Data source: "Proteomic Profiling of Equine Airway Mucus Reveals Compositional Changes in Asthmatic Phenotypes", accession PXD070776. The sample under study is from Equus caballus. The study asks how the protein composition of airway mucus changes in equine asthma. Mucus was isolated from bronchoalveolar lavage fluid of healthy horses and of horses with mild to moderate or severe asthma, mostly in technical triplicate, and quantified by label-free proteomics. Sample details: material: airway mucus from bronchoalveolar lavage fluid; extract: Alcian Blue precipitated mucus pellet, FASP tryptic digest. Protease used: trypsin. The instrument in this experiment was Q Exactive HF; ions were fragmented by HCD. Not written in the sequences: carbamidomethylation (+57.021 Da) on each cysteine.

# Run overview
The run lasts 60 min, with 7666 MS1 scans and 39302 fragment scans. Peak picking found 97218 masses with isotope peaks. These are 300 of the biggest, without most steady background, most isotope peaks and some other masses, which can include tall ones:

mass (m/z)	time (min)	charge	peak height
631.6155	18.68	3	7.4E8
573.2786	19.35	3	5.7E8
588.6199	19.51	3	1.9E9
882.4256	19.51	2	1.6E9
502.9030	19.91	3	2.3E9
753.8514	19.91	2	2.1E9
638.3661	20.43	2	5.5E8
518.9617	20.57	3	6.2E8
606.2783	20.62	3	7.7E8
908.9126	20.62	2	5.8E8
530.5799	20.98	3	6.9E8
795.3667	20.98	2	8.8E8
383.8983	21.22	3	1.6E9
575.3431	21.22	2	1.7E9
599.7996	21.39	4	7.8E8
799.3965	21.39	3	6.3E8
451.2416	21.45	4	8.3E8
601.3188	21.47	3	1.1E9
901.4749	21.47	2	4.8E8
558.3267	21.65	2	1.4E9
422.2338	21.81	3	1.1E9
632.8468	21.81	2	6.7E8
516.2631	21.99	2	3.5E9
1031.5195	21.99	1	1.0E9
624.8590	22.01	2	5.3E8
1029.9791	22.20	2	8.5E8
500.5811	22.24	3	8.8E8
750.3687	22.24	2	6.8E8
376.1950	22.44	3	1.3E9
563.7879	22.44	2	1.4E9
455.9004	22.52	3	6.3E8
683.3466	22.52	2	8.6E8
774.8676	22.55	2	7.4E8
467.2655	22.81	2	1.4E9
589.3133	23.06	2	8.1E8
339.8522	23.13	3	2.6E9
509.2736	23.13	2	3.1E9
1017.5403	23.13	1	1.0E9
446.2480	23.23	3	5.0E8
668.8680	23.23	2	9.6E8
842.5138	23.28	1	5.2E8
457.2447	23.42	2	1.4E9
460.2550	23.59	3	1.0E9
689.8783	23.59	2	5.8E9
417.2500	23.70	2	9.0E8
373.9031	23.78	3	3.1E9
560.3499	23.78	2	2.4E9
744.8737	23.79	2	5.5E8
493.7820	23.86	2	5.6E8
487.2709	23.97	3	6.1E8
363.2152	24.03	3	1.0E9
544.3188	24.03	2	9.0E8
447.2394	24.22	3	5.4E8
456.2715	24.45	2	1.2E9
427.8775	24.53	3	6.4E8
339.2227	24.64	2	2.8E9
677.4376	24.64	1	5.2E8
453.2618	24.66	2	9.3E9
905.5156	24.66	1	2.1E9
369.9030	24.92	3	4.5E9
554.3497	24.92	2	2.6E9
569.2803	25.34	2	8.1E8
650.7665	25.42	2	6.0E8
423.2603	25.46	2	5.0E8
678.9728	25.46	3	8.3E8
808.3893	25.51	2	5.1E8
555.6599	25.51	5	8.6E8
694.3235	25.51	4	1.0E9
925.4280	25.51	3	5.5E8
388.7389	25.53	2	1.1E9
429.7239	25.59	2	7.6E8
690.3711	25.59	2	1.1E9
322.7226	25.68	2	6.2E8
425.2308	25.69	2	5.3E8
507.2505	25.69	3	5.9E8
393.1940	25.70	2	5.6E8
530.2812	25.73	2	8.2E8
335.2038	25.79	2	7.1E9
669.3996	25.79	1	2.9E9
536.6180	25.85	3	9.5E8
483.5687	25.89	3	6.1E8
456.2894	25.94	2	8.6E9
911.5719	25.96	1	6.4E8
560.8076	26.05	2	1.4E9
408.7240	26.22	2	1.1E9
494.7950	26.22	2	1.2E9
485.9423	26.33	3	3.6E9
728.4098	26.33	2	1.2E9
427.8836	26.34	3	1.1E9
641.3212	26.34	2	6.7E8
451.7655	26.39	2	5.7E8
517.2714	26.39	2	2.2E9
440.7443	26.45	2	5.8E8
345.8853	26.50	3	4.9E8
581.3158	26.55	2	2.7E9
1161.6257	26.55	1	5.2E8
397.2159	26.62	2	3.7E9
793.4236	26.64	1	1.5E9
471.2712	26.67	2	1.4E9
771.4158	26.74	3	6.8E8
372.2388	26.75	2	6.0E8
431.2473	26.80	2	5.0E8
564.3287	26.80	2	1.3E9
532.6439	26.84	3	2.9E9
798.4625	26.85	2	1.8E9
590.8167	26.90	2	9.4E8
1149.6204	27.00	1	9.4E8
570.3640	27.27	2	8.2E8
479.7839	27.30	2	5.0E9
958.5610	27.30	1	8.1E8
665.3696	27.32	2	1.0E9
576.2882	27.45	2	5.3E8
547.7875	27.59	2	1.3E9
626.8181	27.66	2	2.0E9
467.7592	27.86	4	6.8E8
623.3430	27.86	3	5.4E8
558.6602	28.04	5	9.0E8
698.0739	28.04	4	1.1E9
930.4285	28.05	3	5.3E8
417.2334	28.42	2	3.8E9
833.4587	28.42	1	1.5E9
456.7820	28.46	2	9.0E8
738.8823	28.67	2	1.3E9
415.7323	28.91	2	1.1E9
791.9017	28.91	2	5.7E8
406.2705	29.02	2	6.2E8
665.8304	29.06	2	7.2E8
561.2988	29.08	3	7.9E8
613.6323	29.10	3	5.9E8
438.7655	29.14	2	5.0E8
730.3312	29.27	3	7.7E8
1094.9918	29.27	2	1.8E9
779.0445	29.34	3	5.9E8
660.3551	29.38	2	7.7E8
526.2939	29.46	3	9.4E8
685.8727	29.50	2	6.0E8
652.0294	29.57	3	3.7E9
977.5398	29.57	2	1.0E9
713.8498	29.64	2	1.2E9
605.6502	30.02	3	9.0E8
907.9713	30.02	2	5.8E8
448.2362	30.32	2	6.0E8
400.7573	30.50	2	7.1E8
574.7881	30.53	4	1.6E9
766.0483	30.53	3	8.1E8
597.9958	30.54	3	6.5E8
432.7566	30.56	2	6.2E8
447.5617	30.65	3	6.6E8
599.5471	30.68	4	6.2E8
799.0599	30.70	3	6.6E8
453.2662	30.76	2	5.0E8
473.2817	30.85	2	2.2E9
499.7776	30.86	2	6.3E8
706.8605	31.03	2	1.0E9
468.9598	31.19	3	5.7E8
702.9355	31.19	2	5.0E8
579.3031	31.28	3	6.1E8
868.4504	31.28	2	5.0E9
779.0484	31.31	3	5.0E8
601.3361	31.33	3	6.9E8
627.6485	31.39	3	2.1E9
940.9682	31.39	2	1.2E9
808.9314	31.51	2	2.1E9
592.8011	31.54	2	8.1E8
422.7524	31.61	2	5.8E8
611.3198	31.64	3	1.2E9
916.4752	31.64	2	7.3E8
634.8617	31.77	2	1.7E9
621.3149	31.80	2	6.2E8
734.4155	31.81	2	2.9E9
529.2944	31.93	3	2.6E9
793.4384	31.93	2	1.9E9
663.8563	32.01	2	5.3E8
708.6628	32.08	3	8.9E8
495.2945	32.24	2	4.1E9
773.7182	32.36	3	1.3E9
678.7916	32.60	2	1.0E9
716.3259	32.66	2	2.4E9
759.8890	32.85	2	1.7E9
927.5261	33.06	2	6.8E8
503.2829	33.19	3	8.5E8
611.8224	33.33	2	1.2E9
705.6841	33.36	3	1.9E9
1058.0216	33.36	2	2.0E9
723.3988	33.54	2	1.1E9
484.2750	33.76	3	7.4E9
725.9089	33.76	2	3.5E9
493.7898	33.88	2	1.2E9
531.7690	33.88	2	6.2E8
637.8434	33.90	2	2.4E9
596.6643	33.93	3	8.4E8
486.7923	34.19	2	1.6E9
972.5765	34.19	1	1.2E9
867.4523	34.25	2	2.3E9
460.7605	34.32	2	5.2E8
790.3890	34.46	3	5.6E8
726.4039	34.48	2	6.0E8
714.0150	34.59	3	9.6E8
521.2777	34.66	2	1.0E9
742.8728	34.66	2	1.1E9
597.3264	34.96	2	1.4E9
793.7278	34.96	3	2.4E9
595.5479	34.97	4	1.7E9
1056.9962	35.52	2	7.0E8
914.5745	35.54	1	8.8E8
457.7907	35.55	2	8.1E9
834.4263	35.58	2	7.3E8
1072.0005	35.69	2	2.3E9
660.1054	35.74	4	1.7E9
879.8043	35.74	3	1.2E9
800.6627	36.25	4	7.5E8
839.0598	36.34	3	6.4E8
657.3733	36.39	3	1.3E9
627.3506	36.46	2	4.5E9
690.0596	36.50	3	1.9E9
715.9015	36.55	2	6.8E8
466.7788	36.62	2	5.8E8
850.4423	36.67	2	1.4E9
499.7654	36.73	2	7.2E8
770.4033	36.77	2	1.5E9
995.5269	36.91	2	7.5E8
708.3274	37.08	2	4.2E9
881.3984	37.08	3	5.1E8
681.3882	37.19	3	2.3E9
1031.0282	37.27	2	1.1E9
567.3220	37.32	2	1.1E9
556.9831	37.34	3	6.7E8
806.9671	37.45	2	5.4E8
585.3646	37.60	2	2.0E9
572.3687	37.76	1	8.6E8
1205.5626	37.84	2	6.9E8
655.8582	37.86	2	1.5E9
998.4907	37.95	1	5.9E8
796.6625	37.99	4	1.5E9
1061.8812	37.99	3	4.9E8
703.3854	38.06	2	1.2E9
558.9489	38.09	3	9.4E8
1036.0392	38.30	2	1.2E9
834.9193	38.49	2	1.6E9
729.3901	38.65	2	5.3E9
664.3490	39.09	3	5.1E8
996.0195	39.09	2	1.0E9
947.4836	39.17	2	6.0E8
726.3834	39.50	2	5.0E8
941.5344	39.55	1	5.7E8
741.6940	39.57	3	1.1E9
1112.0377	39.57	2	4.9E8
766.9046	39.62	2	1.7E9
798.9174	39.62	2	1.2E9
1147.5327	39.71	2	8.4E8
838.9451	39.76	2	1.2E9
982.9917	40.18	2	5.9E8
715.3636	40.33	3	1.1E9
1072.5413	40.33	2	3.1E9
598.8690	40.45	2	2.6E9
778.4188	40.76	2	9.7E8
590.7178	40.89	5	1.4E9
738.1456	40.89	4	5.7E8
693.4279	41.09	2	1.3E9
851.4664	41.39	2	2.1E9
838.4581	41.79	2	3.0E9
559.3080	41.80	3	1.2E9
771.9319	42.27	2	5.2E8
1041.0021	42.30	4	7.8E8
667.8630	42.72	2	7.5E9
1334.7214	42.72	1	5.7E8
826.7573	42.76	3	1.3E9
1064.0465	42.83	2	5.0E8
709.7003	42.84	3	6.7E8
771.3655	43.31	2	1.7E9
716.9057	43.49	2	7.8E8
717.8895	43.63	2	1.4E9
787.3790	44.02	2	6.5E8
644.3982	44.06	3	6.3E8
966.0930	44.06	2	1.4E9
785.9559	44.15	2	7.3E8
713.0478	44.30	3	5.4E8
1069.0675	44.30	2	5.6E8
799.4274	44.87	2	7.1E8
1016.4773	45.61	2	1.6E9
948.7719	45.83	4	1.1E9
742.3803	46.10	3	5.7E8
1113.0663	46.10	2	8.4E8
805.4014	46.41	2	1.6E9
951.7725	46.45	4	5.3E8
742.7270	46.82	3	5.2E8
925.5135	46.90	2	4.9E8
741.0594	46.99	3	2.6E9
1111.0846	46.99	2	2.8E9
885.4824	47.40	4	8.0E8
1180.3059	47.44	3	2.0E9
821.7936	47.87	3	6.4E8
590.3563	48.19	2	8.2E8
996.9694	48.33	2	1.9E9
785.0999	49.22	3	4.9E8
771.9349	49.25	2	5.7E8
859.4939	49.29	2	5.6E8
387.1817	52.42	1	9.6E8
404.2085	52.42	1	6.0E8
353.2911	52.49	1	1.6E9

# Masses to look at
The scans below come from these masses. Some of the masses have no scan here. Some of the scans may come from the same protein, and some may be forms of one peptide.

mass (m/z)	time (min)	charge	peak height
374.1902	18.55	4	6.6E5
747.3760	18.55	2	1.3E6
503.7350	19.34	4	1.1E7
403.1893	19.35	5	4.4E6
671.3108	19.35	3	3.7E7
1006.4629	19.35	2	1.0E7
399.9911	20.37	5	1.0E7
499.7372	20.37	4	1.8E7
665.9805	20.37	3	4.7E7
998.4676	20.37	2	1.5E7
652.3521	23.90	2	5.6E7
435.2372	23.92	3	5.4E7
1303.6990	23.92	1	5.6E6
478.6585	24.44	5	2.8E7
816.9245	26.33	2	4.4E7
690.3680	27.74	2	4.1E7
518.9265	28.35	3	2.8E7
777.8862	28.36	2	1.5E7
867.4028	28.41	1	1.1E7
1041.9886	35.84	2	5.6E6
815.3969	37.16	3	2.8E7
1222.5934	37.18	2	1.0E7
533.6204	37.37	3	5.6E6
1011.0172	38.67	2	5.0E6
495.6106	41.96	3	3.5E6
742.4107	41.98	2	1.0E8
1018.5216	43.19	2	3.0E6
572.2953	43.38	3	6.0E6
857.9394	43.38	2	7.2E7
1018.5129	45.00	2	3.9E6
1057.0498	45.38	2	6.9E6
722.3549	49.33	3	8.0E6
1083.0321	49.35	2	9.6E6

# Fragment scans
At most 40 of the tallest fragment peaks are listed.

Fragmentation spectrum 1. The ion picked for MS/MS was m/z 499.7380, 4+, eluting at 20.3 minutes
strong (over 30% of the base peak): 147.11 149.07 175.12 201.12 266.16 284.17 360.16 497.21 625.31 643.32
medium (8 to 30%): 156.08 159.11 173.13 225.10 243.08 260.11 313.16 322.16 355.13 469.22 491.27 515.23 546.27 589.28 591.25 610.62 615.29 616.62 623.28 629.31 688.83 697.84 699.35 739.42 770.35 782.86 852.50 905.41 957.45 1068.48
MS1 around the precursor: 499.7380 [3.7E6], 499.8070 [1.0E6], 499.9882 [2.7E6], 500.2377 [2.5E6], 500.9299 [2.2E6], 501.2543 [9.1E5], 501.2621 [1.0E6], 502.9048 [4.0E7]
Annotation:
147.11: y1
284.17: y2
546.27: y4
643.32: y5
322.16: y5^2
629.31: y10^2
697.84: y11^2
260.11: b2
266.16: y2-H2O
625.31: y5-H2O
313.16: y5-H2O^2
688.83: y11-H2O^2
243.08: b2-NH3
173.13: SI-CO internal
201.12: SI internal
225.10: HS internal
360.16: PFD internal
497.21: HPFD internal
Possible identities:
1. MQENVHSINYHPFDHK - 90%

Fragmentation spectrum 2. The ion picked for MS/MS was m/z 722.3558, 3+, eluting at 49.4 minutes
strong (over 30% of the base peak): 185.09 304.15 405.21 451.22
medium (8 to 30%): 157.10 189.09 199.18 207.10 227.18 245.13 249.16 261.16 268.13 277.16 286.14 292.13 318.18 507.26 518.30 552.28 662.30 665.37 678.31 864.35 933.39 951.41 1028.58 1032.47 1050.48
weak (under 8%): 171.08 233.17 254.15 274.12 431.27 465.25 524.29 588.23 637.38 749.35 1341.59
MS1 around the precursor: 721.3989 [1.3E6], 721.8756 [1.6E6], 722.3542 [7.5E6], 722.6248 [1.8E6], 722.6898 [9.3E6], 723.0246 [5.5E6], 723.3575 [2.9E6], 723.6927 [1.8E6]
Annotation:
207.10: y2
304.15: y3
451.22: y4
277.16: b2
405.21: b3
678.31: b6
749.35: b7
951.41: b9
1050.48: b10
1341.59: b13
189.09: y2-H2O
286.14: y3-H2O
933.39: b9-H2O
1032.47: b10-H2O
249.16: a2
157.10: PS-CO internal
185.09: PS internal
199.18: LI-CO internal
227.18: LI internal
233.17: FL-CO internal
245.13: FP internal
261.16: FL internal
292.13: YQ internal
318.18: GFL internal
431.27: GFLI internal
Possible identities:
1. IYQGSEADSVFSGFLIFPST - 99%

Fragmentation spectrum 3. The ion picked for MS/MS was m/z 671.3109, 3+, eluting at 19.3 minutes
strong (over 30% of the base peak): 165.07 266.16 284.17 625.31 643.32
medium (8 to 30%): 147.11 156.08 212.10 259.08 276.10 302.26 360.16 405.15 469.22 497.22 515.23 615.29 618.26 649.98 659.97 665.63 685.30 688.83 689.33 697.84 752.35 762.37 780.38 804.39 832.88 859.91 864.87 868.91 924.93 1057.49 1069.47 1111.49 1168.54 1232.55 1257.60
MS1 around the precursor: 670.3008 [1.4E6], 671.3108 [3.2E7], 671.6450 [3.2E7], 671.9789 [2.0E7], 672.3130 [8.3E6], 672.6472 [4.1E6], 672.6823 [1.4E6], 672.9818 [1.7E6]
Compared with scan 1, the neutral mass is about 15.99 Da heavier. Recurring here: scan 1's y1, y2, y5 and y11^2. Moved by the same mass: that scan's b2 to 276.10.
Annotation:
147.11: y1
284.17: y2
643.32: y5
780.38: y6
1057.49: y8
1257.60: y10
697.84: y11^2
804.39: y13^2
868.91: y14^2
276.10: b2
405.15: b3
618.26: b5
1069.47: b9
1232.55: b10
685.30: b11^2
864.87: b14^2
266.16: y2-H2O
625.31: y5-H2O
762.37: y6-H2O
688.83: y11-H2O^2
689.33: y11-NH3^2
859.91: y14-H2O^2
212.10: b2-CH4SO
259.08: b2-NH3
1168.54: b10-CH4SO
649.98: precursor-CH4SO^3
665.63: precursor-NH3^3
360.16: PFD internal
497.22: HPFD internal
Possible identities:
1. M[Oxidation]QENVHSINYHPFDHK - 99%

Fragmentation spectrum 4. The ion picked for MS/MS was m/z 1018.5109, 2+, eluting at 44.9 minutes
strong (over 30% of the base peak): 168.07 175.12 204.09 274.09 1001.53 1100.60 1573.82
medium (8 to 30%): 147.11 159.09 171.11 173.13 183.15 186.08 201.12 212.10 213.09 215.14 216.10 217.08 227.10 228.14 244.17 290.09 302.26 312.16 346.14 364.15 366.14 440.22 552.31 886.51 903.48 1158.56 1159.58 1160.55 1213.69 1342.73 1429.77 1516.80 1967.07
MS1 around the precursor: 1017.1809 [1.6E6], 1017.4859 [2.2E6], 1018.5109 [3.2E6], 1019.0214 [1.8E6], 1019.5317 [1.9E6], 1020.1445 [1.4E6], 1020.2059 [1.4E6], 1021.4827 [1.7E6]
Annotation:
175.12: y1
886.51: y7
1001.53: y8
1100.60: y9
1213.69: y10
1342.73: y11
1429.77: y12
1516.80: y13
1573.82: y14
217.08: b2
364.15: b3
346.14: b3-H2O
Possible identities:
1. ESFVGSSEIVDQLEVEIR - 90%

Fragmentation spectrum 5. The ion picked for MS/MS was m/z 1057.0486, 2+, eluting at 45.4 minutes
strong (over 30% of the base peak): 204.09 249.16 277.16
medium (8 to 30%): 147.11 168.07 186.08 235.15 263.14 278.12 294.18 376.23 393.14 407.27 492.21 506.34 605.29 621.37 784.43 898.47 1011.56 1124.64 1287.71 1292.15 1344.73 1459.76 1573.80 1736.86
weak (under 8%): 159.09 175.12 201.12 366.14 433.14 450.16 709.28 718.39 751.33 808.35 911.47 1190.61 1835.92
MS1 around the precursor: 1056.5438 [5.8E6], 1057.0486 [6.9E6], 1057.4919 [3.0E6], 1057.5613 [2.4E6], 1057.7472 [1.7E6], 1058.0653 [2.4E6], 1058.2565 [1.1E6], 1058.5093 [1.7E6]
Annotation:
147.11: y1
294.18: y2
407.27: y3
506.34: y4
621.37: y5
784.43: y6
898.47: y7
1011.56: y8
1124.64: y9
1287.71: y10
1344.73: y11
1459.76: y12
1573.80: y13
1736.86: y14
1835.92: y15
277.16: b2
376.23: b3
751.33: b6-NH3
808.35: b7-NH3
249.16: a2
235.15: YV-CO internal
263.14: YV internal
278.12: YN internal
393.14: YND internal
450.16: YNDG internal
492.21: VYND internal
Possible identities:
1. LYVYNDGYLLNYDVIFK picked at isotope +1 - 99%

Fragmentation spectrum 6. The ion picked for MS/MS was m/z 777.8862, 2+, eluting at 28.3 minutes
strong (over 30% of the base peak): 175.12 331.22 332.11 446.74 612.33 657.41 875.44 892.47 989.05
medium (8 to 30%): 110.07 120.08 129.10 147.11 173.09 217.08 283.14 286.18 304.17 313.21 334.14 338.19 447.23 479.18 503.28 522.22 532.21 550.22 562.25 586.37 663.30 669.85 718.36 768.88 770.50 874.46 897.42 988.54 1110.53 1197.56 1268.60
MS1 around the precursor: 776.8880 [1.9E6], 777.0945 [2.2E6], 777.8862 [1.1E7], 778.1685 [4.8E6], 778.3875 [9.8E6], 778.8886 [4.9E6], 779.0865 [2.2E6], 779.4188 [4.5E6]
Annotation:
175.12: y1
331.22: y2
892.47: y7
446.74: y7^2
503.28: y8^2
612.33: y10^2
669.85: y11^2
217.08: b2
332.11: b3
479.18: b4
550.22: b5
663.30: b6
313.21: y2-H2O
874.46: y7-H2O
875.44: y7-NH3
532.21: b5-H2O
522.22: a5
768.88: precursor-H2O^2
334.14: DFA internal
562.25: PSYVD internal
718.36: PSYVDR internal
120.08: immonium F
Possible identities:
1. SEDFALPSYVDRR - 99%

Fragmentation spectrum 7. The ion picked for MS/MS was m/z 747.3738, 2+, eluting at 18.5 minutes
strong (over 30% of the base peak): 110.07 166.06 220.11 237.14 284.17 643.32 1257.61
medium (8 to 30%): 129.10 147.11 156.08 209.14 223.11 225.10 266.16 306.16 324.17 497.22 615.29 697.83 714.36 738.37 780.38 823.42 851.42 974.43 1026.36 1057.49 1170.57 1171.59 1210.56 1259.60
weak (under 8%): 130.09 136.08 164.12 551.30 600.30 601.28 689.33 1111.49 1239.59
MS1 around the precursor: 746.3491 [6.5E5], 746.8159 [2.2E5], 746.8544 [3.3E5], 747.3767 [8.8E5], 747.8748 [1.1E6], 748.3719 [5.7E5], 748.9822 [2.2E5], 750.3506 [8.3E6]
Relative to scan 1, the neutral mass is about 502.19 Da lighter. The peaks in common include scan 1's y1, y2, y5 and y11^2.
Annotation:
147.11: y1
284.17: y2
643.32: y5
780.38: y6
1057.49: y8
1170.57: y9
1257.61: y10
697.83: y11^2
237.14: b2
324.17: b3
551.30: b5
714.36: b6
851.42: b7
1210.56: b10
129.10: y1-H2O
130.09: y1-NH3
266.16: y2-H2O
1239.59: y10-H2O
689.33: y11-NH3^2
306.16: b3-H2O
209.14: a2
823.42: a7
738.37: precursor-H2O^2
225.10: HS internal
497.22: HPFD internal
110.07: immonium H
136.08: immonium Y
Possible identities:
1. VHSINYHPFDHK - 99%

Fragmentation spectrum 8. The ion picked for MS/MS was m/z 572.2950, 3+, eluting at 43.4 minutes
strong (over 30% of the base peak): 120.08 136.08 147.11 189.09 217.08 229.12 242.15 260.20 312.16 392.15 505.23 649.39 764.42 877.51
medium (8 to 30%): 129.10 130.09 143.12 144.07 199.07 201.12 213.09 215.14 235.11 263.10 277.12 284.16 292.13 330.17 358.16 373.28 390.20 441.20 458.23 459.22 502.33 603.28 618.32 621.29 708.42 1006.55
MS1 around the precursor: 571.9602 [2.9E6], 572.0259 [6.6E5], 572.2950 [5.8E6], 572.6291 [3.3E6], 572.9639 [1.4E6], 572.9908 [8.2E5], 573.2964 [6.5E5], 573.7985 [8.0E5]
Annotation:
147.11: y1
260.20: y2
373.28: y3
502.33: y4
649.39: y5
764.42: y6
877.51: y7
1006.55: y8
217.08: b2
330.17: b3
458.23: b4
621.29: b5
129.10: y1-H2O
130.09: y1-NH3
199.07: b2-H2O
312.16: b3-H2O
441.20: b4-NH3
603.28: b5-H2O
189.09: a2
201.12: LD-CO internal
215.14: TI internal
229.12: LD internal
235.11: DF-CO internal
242.15: IQ internal
263.10: DF internal
277.12: FE internal
292.13: QY internal
358.16: ELD internal
390.20: FEL internal
392.15: DFE internal
505.23: ELDF internal
120.08: immonium F
136.08: immonium Y
Possible identities:
1. DTIQYSELDFELIK picked at isotope +1 - 99%

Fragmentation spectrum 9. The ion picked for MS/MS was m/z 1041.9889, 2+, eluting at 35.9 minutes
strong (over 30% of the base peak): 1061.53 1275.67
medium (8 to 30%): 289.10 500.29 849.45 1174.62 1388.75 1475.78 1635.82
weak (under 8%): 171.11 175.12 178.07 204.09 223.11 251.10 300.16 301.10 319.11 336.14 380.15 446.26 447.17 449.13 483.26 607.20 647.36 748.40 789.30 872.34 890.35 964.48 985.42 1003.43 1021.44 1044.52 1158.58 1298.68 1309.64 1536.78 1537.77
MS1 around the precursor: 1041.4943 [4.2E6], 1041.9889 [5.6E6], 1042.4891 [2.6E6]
Annotation:
175.12: y1
500.29: y4
647.36: y5
748.40: y6
849.45: y7
964.48: y8
1061.53: y9
1174.62: y10
1275.67: y11
1388.75: y12
1475.78: y13
1635.82: y14
319.11: b3
447.17: b4
607.20: b5
1021.44: b9
483.26: y4-NH3
301.10: b3-H2O
789.30: b7-H2O
890.35: b8-H2O
1003.43: b9-H2O
289.10: CQ internal
449.13: CQC internal
Possible identities:
1. GTCQCSITLPDTTFPVER picked at isotope +1 - 99%

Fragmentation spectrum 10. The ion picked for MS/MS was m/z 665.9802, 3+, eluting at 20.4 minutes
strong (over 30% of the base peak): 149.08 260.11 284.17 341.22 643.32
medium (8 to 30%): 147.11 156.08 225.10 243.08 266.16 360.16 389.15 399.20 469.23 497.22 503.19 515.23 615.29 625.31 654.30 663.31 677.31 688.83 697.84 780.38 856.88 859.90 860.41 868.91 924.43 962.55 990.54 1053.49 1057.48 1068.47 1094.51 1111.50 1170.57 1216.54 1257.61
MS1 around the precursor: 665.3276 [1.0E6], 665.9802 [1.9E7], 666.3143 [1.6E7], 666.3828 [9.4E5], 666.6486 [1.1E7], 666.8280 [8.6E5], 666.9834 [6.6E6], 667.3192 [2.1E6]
Same neutral mass as scan 1, at another charge and at about the same time. The peaks in common include scan 1's b2, y1, y2, y5 and y11^2.
Annotation:
147.11: y1
284.17: y2
399.20: y3
643.32: y5
780.38: y6
1057.48: y8
1170.57: y9
1257.61: y10
697.84: y11^2
868.91: y14^2
260.11: b2
389.15: b3
503.19: b4
1053.49: b9
1216.54: b10
677.31: b11^2
856.88: b14^2
266.16: y2-H2O
625.31: y5-H2O
688.83: y11-H2O^2
859.90: y14-H2O^2
860.41: y14-NH3^2
924.43: y15-NH3^2
243.08: b2-NH3
225.10: HS internal
360.16: PFD internal
497.22: HPFD internal
Possible identities:
1. MQENVHSINYHPFDHK - 99%

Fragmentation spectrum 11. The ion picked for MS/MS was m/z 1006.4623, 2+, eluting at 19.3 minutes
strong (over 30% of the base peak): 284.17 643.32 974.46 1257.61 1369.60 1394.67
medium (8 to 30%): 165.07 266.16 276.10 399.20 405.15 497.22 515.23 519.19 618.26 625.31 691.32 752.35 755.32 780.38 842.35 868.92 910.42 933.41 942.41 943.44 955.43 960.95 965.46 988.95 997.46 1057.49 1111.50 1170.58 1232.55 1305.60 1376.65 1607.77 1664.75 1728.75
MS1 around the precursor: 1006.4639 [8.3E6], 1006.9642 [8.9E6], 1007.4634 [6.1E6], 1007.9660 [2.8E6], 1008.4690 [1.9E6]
The same neutral mass as scan 3, in a different charge state and at about the same time. The peaks in common include scan 3's b5, b10, y2, y5, y6, y8, y10 and y14^2.
Annotation:
284.17: y2
399.20: y3
643.32: y5
780.38: y6
943.44: y7
1057.49: y8
1170.58: y9
1257.61: y10
1394.67: y11
1607.77: y13
868.92: y14^2
276.10: b2
405.15: b3
519.19: b4
618.26: b5
755.32: b6
842.35: b7
955.43: b8
1232.55: b10
1369.60: b11
1728.75: b14
933.41: b15^2
266.16: y2-H2O
625.31: y5-H2O
1376.65: y11-H2O
691.32: b6-CH4SO
1305.60: b11-CH4SO
1664.75: b14-CH4SO
974.46: precursor-CH4SO^2
997.46: precursor-H2O^2
497.22: HPFD internal
Possible identities:
1. M[Oxidation]QENVHSINYHPFDHK - 99%

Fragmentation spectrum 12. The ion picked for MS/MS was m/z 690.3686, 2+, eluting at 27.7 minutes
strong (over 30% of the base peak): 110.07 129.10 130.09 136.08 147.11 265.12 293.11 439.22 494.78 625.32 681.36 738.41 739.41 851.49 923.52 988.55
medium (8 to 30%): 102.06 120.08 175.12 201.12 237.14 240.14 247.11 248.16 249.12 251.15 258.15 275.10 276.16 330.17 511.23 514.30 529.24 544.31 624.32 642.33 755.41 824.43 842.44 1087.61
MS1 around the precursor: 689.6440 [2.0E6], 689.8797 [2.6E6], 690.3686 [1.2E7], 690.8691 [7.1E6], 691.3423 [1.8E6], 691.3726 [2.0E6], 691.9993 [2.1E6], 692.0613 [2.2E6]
Annotation:
147.11: y1
276.16: y2
439.22: y3
625.32: y5
738.41: y6
851.49: y7
988.55: y8
494.78: y8^2
1087.61: y9
544.31: y9^2
293.11: b2
529.24: b4
642.33: b5
755.41: b6
842.44: b7
129.10: y1-H2O
130.09: y1-NH3
258.15: y2-H2O
275.10: b2-H2O
511.23: b4-H2O
624.32: b5-H2O
824.43: b7-H2O
102.06: a1
265.12: a2
681.36: precursor-H2O^2
201.12: IS internal
237.14: VH internal
251.15: HL internal
110.07: immonium H
136.08: immonium Y
Possible identities:
1. EYVHLISVYEK - 99%

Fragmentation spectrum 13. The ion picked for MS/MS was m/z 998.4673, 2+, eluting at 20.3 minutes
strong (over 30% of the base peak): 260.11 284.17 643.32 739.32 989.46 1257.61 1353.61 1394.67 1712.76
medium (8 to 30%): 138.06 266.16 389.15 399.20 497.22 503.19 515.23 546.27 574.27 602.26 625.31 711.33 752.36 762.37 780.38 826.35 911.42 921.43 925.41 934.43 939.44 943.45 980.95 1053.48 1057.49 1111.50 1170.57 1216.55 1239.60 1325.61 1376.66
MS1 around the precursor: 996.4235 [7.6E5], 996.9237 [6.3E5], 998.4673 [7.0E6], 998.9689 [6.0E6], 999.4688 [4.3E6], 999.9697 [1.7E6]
The same neutral mass as scan 10, in a different charge state and at about the same time. The peaks in common include that scan's b10, y2, y3, y5, y6, y8, y9 and y10.
Annotation:
284.17: y2
399.20: y3
546.27: y4
643.32: y5
780.38: y6
943.45: y7
1057.49: y8
1170.57: y9
1257.61: y10
1394.67: y11
260.11: b2
389.15: b3
503.19: b4
602.26: b5
739.32: b6
826.35: b7
939.44: b8
1053.48: b9
1216.55: b10
1353.61: b11
1712.76: b14
925.41: b15^2
266.16: y2-H2O
625.31: y5-H2O
762.37: y6-H2O
1239.60: y10-H2O
1376.66: y11-H2O
921.43: b8-H2O
574.27: a5
711.33: a6
1325.61: a11
989.46: precursor-H2O^2
497.22: HPFD internal
Possible identities:
1. MQENVHSINYHPFDHK - 99%

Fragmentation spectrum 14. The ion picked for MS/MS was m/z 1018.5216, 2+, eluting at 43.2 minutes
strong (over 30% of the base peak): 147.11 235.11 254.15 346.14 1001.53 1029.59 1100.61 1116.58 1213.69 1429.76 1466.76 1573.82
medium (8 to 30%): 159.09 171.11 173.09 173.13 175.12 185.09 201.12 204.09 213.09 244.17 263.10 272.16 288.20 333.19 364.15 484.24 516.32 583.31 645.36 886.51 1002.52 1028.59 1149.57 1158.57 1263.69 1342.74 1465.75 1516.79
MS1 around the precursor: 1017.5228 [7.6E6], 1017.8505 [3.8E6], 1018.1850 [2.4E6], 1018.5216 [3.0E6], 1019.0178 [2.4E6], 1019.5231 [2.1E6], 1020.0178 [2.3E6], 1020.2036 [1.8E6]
The same precursor as scan 4, but 2 min earlier. Shared peaks include that scan's y7, y8, y9, y10, y11, y12, y13 and y14.
Annotation:
175.12: y1
288.20: y2
516.32: y4
645.36: y5
886.51: y7
1001.53: y8
1100.61: y9
1213.69: y10
1342.74: y11
1429.76: y12
1516.79: y13
1573.82: y14
364.15: b3
346.14: b3-H2O
235.11: SF internal
Possible identities:
1. ESFVGSSEIVDQLEVEIR - 99%

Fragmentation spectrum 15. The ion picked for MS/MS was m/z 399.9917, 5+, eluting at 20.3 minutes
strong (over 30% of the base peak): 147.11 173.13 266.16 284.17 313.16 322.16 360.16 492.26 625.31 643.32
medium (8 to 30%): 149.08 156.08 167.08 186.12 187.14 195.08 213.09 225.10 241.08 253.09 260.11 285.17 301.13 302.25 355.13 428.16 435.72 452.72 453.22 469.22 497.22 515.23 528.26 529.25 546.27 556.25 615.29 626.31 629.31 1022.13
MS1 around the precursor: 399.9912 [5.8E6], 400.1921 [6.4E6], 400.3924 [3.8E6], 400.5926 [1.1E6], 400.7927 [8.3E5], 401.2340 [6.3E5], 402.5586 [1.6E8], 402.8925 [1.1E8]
The same neutral mass as scan 1, at another charge and at about the same time. Shared peaks include scan 1's b2, y1, y2, y4, y5, y5^2 and y10^2.
Annotation:
147.11: y1
284.17: y2
546.27: y4
643.32: y5
322.16: y5^2
529.25: y8^2
629.31: y10^2
260.11: b2
266.16: y2-H2O
528.26: y4-H2O
625.31: y5-H2O
313.16: y5-H2O^2
225.10: HS internal
253.09: DH internal
301.13: YH internal
360.16: PFD internal
497.22: HPFD internal
Possible identities:
1. MQENVHSINYHPFDHK - 90%

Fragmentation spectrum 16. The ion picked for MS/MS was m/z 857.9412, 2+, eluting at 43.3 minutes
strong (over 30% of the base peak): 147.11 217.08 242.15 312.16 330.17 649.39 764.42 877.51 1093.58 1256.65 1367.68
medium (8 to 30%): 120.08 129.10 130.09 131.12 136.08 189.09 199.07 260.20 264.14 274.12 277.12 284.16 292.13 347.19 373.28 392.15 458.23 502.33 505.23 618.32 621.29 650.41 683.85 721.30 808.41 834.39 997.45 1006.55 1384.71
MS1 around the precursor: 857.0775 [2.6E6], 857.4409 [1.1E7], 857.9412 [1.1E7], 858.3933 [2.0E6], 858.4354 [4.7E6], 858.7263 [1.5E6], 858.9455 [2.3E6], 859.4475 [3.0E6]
Annotation:
147.11: y1
260.20: y2
373.28: y3
502.33: y4
649.39: y5
764.42: y6
877.51: y7
1006.55: y8
1093.58: y9
1256.65: y10
1384.71: y11
217.08: b2
330.17: b3
458.23: b4
621.29: b5
129.10: y1-H2O
130.09: y1-NH3
1367.68: y11-NH3
683.85: y11-H2O^2
199.07: b2-H2O
312.16: b3-H2O
189.09: a2
242.15: IQ internal
264.14: QY-CO internal
277.12: FE internal
292.13: QY internal
392.15: DFE internal
505.23: ELDF internal
120.08: immonium F
136.08: immonium Y
Possible identities:
1. DTIQYSELDFELIK picked at isotope +1 - 99%

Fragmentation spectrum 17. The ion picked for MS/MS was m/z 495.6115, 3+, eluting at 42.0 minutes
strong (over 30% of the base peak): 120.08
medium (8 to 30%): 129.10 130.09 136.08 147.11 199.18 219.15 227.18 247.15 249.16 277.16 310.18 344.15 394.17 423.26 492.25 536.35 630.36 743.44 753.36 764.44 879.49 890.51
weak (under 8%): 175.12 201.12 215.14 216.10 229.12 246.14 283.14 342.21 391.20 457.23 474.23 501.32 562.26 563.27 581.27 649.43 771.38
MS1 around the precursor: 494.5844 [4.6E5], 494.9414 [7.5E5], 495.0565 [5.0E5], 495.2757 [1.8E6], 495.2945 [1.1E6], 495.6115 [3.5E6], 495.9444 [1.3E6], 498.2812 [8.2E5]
Annotation:
147.11: y1
310.18: y2
423.26: y3
536.35: y4
649.43: y5
879.49: y7
277.16: b2
391.20: b3
492.25: b4
129.10: y1-H2O
130.09: y1-NH3
474.23: b4-H2O
249.16: a2
342.21: DLL internal
344.15: LDD internal
457.23: LDDL internal
136.08: immonium Y
Possible identities:
1. LYNTLDDLLLYK picked at isotope +1 - 99%

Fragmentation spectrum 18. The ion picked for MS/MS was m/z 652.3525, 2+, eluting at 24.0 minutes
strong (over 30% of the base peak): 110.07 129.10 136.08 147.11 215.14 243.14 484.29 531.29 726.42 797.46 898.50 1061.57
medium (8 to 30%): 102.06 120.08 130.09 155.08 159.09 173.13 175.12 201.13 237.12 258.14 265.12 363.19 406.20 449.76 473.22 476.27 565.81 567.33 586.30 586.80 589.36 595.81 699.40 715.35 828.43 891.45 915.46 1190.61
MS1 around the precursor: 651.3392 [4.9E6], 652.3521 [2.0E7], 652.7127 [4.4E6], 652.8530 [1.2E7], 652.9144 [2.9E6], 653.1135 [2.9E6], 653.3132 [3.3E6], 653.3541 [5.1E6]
Annotation:
147.11: y1
363.19: y3
476.27: y4
589.36: y5
726.42: y6
797.46: y7
898.50: y8
449.76: y8^2
1061.57: y9
531.29: y9^2
1190.61: y10
595.81: y10^2
243.14: b2
406.20: b3
715.35: b6
828.43: b7
129.10: y1-H2O
130.09: y1-NH3
258.14: y2-H2O
586.80: y10-H2O^2
215.14: a2
173.13: LS-CO internal
201.13: LS internal
237.12: YT-CO internal
265.12: YT internal
473.22: YTAH internal
102.06: immonium E
110.07: immonium H
136.08: immonium Y
Possible identities:
1. LEYTAHILSEK - 99%

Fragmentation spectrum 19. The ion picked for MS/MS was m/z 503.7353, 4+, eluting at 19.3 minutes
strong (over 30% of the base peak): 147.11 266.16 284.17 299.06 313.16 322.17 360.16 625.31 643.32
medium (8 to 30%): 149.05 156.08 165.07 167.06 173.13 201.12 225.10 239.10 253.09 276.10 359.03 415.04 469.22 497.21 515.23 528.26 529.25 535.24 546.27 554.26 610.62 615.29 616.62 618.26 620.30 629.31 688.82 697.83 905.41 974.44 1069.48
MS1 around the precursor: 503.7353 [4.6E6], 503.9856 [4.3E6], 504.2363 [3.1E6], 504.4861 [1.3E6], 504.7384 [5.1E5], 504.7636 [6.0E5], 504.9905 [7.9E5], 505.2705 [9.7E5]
The same neutral mass as scan 3, in a different charge state and at about the same time. Recurring here: that scan's b2, b5, b9, y1, y2, y5 and y11^2.
Annotation:
147.11: y1
284.17: y2
546.27: y4
643.32: y5
322.17: y5^2
529.25: y8^2
629.31: y10^2
697.83: y11^2
276.10: b2
618.26: b5
1069.48: b9
535.24: b9^2
266.16: y2-H2O
528.26: y4-H2O
625.31: y5-H2O
313.16: y5-H2O^2
620.30: y10-H2O^2
688.82: y11-H2O^2
554.26: b5-CH4SO
173.13: SI-CO internal
201.12: SI internal
225.10: HS internal
253.09: DH internal
360.16: PFD internal
497.21: HPFD internal
Possible identities:
1. M[Oxidation]QENVHSINYHPFDHK - 99%

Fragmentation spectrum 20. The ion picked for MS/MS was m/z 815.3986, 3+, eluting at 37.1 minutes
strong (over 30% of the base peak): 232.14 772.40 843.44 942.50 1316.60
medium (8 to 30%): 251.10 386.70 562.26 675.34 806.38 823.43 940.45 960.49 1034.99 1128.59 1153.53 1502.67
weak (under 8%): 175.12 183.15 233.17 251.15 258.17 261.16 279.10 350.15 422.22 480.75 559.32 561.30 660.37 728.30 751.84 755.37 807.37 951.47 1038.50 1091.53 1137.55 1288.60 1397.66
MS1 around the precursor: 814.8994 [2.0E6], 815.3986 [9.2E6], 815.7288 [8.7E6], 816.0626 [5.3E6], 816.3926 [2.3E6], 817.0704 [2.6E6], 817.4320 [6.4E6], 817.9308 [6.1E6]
Annotation:
175.12: y1
232.14: y2
562.26: y5
675.34: y6
772.40: y7
386.70: y7^2
843.44: y8
422.22: y8^2
942.50: y9
1128.59: y10
279.10: b2
728.30: b6
1153.53: b11
1316.60: b12
1502.67: b13
751.84: b13^2
755.37: y7-NH3
251.10: a2
1288.60: a12
350.15: YW internal
Possible identities:
1. DYSPQHPGTGLYWVAPLNTDGR - 99%

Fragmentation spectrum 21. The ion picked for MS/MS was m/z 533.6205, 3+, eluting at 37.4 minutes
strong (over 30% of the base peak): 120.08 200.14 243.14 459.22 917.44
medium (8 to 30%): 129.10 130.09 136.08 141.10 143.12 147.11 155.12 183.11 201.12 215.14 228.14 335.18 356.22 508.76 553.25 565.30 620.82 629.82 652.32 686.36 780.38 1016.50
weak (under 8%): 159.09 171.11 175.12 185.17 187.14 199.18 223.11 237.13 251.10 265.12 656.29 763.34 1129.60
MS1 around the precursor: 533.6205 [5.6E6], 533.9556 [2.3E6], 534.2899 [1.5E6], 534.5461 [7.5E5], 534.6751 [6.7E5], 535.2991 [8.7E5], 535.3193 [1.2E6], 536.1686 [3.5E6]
Annotation:
147.11: y1
335.18: y3
553.25: y5
652.32: y6
780.38: y7
917.44: y8
459.22: y8^2
1016.50: y9
508.76: y9^2
1129.60: y10
565.30: y10^2
629.82: y11^2
686.36: y12^2
228.14: b2
129.10: y1-H2O
130.09: y1-NH3
620.82: y11-H2O^2
200.14: a2
215.14: IE-CO internal
243.14: IE internal
356.22: IIE internal
Possible identities:
1. NIIELVHQVSMGMK - 99%

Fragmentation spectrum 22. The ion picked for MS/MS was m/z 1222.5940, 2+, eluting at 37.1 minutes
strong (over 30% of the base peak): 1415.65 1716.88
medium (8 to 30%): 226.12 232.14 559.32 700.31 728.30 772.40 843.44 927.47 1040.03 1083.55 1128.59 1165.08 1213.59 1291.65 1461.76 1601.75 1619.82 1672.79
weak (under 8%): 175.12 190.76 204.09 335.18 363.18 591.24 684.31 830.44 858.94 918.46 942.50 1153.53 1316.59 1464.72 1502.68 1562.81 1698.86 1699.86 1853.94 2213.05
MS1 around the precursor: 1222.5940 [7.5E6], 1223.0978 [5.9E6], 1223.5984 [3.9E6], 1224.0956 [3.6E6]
Same neutral mass as scan 20, at another charge and at about the same time. Recurring here: that scan's b12, b13, y1, y2, y7, y8, y9 and y10.
Annotation:
175.12: y1
232.14: y2
772.40: y7
843.44: y8
942.50: y9
1128.59: y10
1291.65: y11
1461.76: y13
1562.81: y14
1619.82: y15
1716.88: y16
858.94: y16^2
1853.94: y17
927.47: y17^2
1040.03: y19^2
1083.55: y20^2
1165.08: y21^2
591.24: b5
728.30: b6
1153.53: b11
1316.59: b12
1502.68: b13
1601.75: b14
1672.79: b15
2213.05: b20
1698.86: y16-H2O
1699.86: y16-NH3
918.46: y17-H2O^2
700.31: a6
1213.59: precursor-H2O^2
226.12: PQ internal
363.18: PQH internal
Possible identities:
1. DYSPQHPGTGLYWVAPLNTDGR - 99%

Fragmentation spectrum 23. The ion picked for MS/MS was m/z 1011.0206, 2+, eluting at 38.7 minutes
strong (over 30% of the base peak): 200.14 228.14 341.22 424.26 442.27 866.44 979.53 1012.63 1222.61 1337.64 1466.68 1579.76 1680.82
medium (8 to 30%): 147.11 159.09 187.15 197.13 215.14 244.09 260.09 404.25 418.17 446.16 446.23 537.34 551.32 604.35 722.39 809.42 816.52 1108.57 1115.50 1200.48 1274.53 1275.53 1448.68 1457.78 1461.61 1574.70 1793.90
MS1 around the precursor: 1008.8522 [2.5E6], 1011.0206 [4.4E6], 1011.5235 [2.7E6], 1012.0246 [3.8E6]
Annotation:
147.11: y1
404.25: y4
551.32: y5
722.39: y7
809.42: y8
866.44: y9
979.53: y10
1108.57: y11
1222.61: y12
1337.64: y13
1466.68: y14
1579.76: y15
1680.82: y16
1793.90: y17
228.14: b2
341.22: b3
442.27: b4
1448.68: y14-H2O
424.26: b4-H2O
537.34: b5-H2O
200.14: a2
187.15: LT-CO internal
197.13: LT-H2O internal
215.14: LT internal
Possible identities:
1. NLLTLEDNELGSGNFGTVK - 99%

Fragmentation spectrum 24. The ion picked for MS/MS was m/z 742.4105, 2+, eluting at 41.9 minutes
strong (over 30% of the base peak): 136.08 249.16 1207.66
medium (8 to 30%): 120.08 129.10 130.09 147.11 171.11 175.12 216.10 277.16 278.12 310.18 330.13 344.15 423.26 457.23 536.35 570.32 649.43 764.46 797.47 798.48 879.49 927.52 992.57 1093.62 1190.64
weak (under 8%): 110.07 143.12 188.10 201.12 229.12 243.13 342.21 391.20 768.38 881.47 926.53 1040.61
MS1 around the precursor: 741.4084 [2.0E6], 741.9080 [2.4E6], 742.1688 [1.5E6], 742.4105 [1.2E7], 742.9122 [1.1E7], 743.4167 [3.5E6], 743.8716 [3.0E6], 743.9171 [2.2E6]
Annotation:
147.11: y1
310.18: y2
423.26: y3
536.35: y4
649.43: y5
764.46: y6
879.49: y7
992.57: y8
1093.62: y9
1207.66: y10
277.16: b2
391.20: b3
129.10: y1-H2O
130.09: y1-NH3
1190.64: y10-NH3
249.16: a2
188.10: NT-CO internal
201.12: LD-CO internal
216.10: NT internal
229.12: LD internal
278.12: YN internal
342.21: DLL internal
344.15: LDD internal
457.23: LDDL internal
136.08: immonium Y
Possible identities:
1. LYNTLDDLLLYK - 99%

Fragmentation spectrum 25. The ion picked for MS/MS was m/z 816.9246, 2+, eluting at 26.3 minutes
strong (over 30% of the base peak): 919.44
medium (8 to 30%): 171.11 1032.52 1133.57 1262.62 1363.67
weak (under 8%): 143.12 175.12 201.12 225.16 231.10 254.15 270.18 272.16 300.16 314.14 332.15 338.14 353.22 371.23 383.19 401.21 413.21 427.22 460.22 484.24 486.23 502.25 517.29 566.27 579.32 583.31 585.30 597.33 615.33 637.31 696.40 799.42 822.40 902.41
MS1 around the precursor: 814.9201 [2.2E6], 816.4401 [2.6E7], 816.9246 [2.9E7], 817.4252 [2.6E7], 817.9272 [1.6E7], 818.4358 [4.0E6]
Annotation:
175.12: y1
566.27: y4
637.31: y5
822.40: y7
919.44: y8
460.22: y8^2
1032.52: y9
1133.57: y10
1262.62: y11
1363.67: y12
171.11: b2
270.18: b3
371.23: b4
902.41: y8-NH3
353.22: b4-H2O
583.31: b6-H2O
696.40: b7-H2O
143.12: a2
201.12: VT internal
231.10: TE internal
254.15: AVT-H2O internal
272.16: AVT internal
314.14: TET-H2O internal
332.15: TET internal
401.21: AVTE internal
Possible identities:
1. VAVTETLPNAAYNNR - 99%

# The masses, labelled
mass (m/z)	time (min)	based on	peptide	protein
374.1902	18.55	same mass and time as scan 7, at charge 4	VHSINYHPFDHK	OLFM4
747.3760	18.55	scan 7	VHSINYHPFDHK	OLFM4
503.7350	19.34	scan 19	M[Oxidation]QENVHSINYHPFDHK	OLFM4
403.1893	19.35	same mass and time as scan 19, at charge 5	M[Oxidation]QENVHSINYHPFDHK	OLFM4
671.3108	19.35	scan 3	M[Oxidation]QENVHSINYHPFDHK	OLFM4
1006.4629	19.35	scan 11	M[Oxidation]QENVHSINYHPFDHK	OLFM4
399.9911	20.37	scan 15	MQENVHSINYHPFDHK	OLFM4
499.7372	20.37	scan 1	MQENVHSINYHPFDHK	OLFM4
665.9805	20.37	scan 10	MQENVHSINYHPFDHK	OLFM4
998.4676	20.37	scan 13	MQENVHSINYHPFDHK	OLFM4
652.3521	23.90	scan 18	LEYTAHILSEK	OLFM4
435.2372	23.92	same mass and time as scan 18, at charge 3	LEYTAHILSEK	OLFM4
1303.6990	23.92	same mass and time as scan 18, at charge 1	LEYTAHILSEK	OLFM4
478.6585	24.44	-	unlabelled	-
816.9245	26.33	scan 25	VAVTETLPNAAYNNR	OLFM4
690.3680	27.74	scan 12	EYVHLISVYEK	OLFM4
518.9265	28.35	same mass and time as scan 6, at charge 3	SEDFALPSYVDRR	COX4I1
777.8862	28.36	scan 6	SEDFALPSYVDRR	COX4I1
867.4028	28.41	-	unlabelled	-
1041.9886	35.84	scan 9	GTCQCSITLPDTTFPVER picked at isotope +1	OLFM4
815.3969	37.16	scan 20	DYSPQHPGTGLYWVAPLNTDGR	OLFM4
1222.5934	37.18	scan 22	DYSPQHPGTGLYWVAPLNTDGR	OLFM4
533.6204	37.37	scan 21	NIIELVHQVSMGMK	SYK
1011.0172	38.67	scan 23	NLLTLEDNELGSGNFGTVK	SYK
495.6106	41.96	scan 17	LYNTLDDLLLYK picked at isotope +1	OLFM4
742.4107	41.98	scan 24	LYNTLDDLLLYK	OLFM4
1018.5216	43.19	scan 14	ESFVGSSEIVDQLEVEIR	OLFM4
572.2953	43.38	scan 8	DTIQYSELDFELIK picked at isotope +1	OLFM4
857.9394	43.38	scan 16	DTIQYSELDFELIK picked at isotope +1	OLFM4
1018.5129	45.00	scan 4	ESFVGSSEIVDQLEVEIR	OLFM4
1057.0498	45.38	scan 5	LYVYNDGYLLNYDVIFK picked at isotope +1	OLFM4
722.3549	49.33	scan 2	IYQGSEADSVFSGFLIFPST	C1QA
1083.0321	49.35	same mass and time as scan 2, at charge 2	IYQGSEADSVFSGFLIFPST	C1QA

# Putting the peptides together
- Scans 1, 3, 4, 5, 7, 8, 9, 10, 11, 12, 13, 14, 15, 16, 17, 18, 19, 20, 22, 24 and 25: 11 peptides of Olfactomedin 4 (OLFM4, F7DPZ6). These scans cover residues 70-87, 91-101, 111-121, 136-149, 164-181, 266-287, 294-305, 347-361 and 463-495 of its 502 residues.
- Scans 21 and 23: 2 peptides of Tyrosine-protein kinase SYK (SYK, F7BR88). These scans cover residues 368-386 and 470-483 of its 652 residues.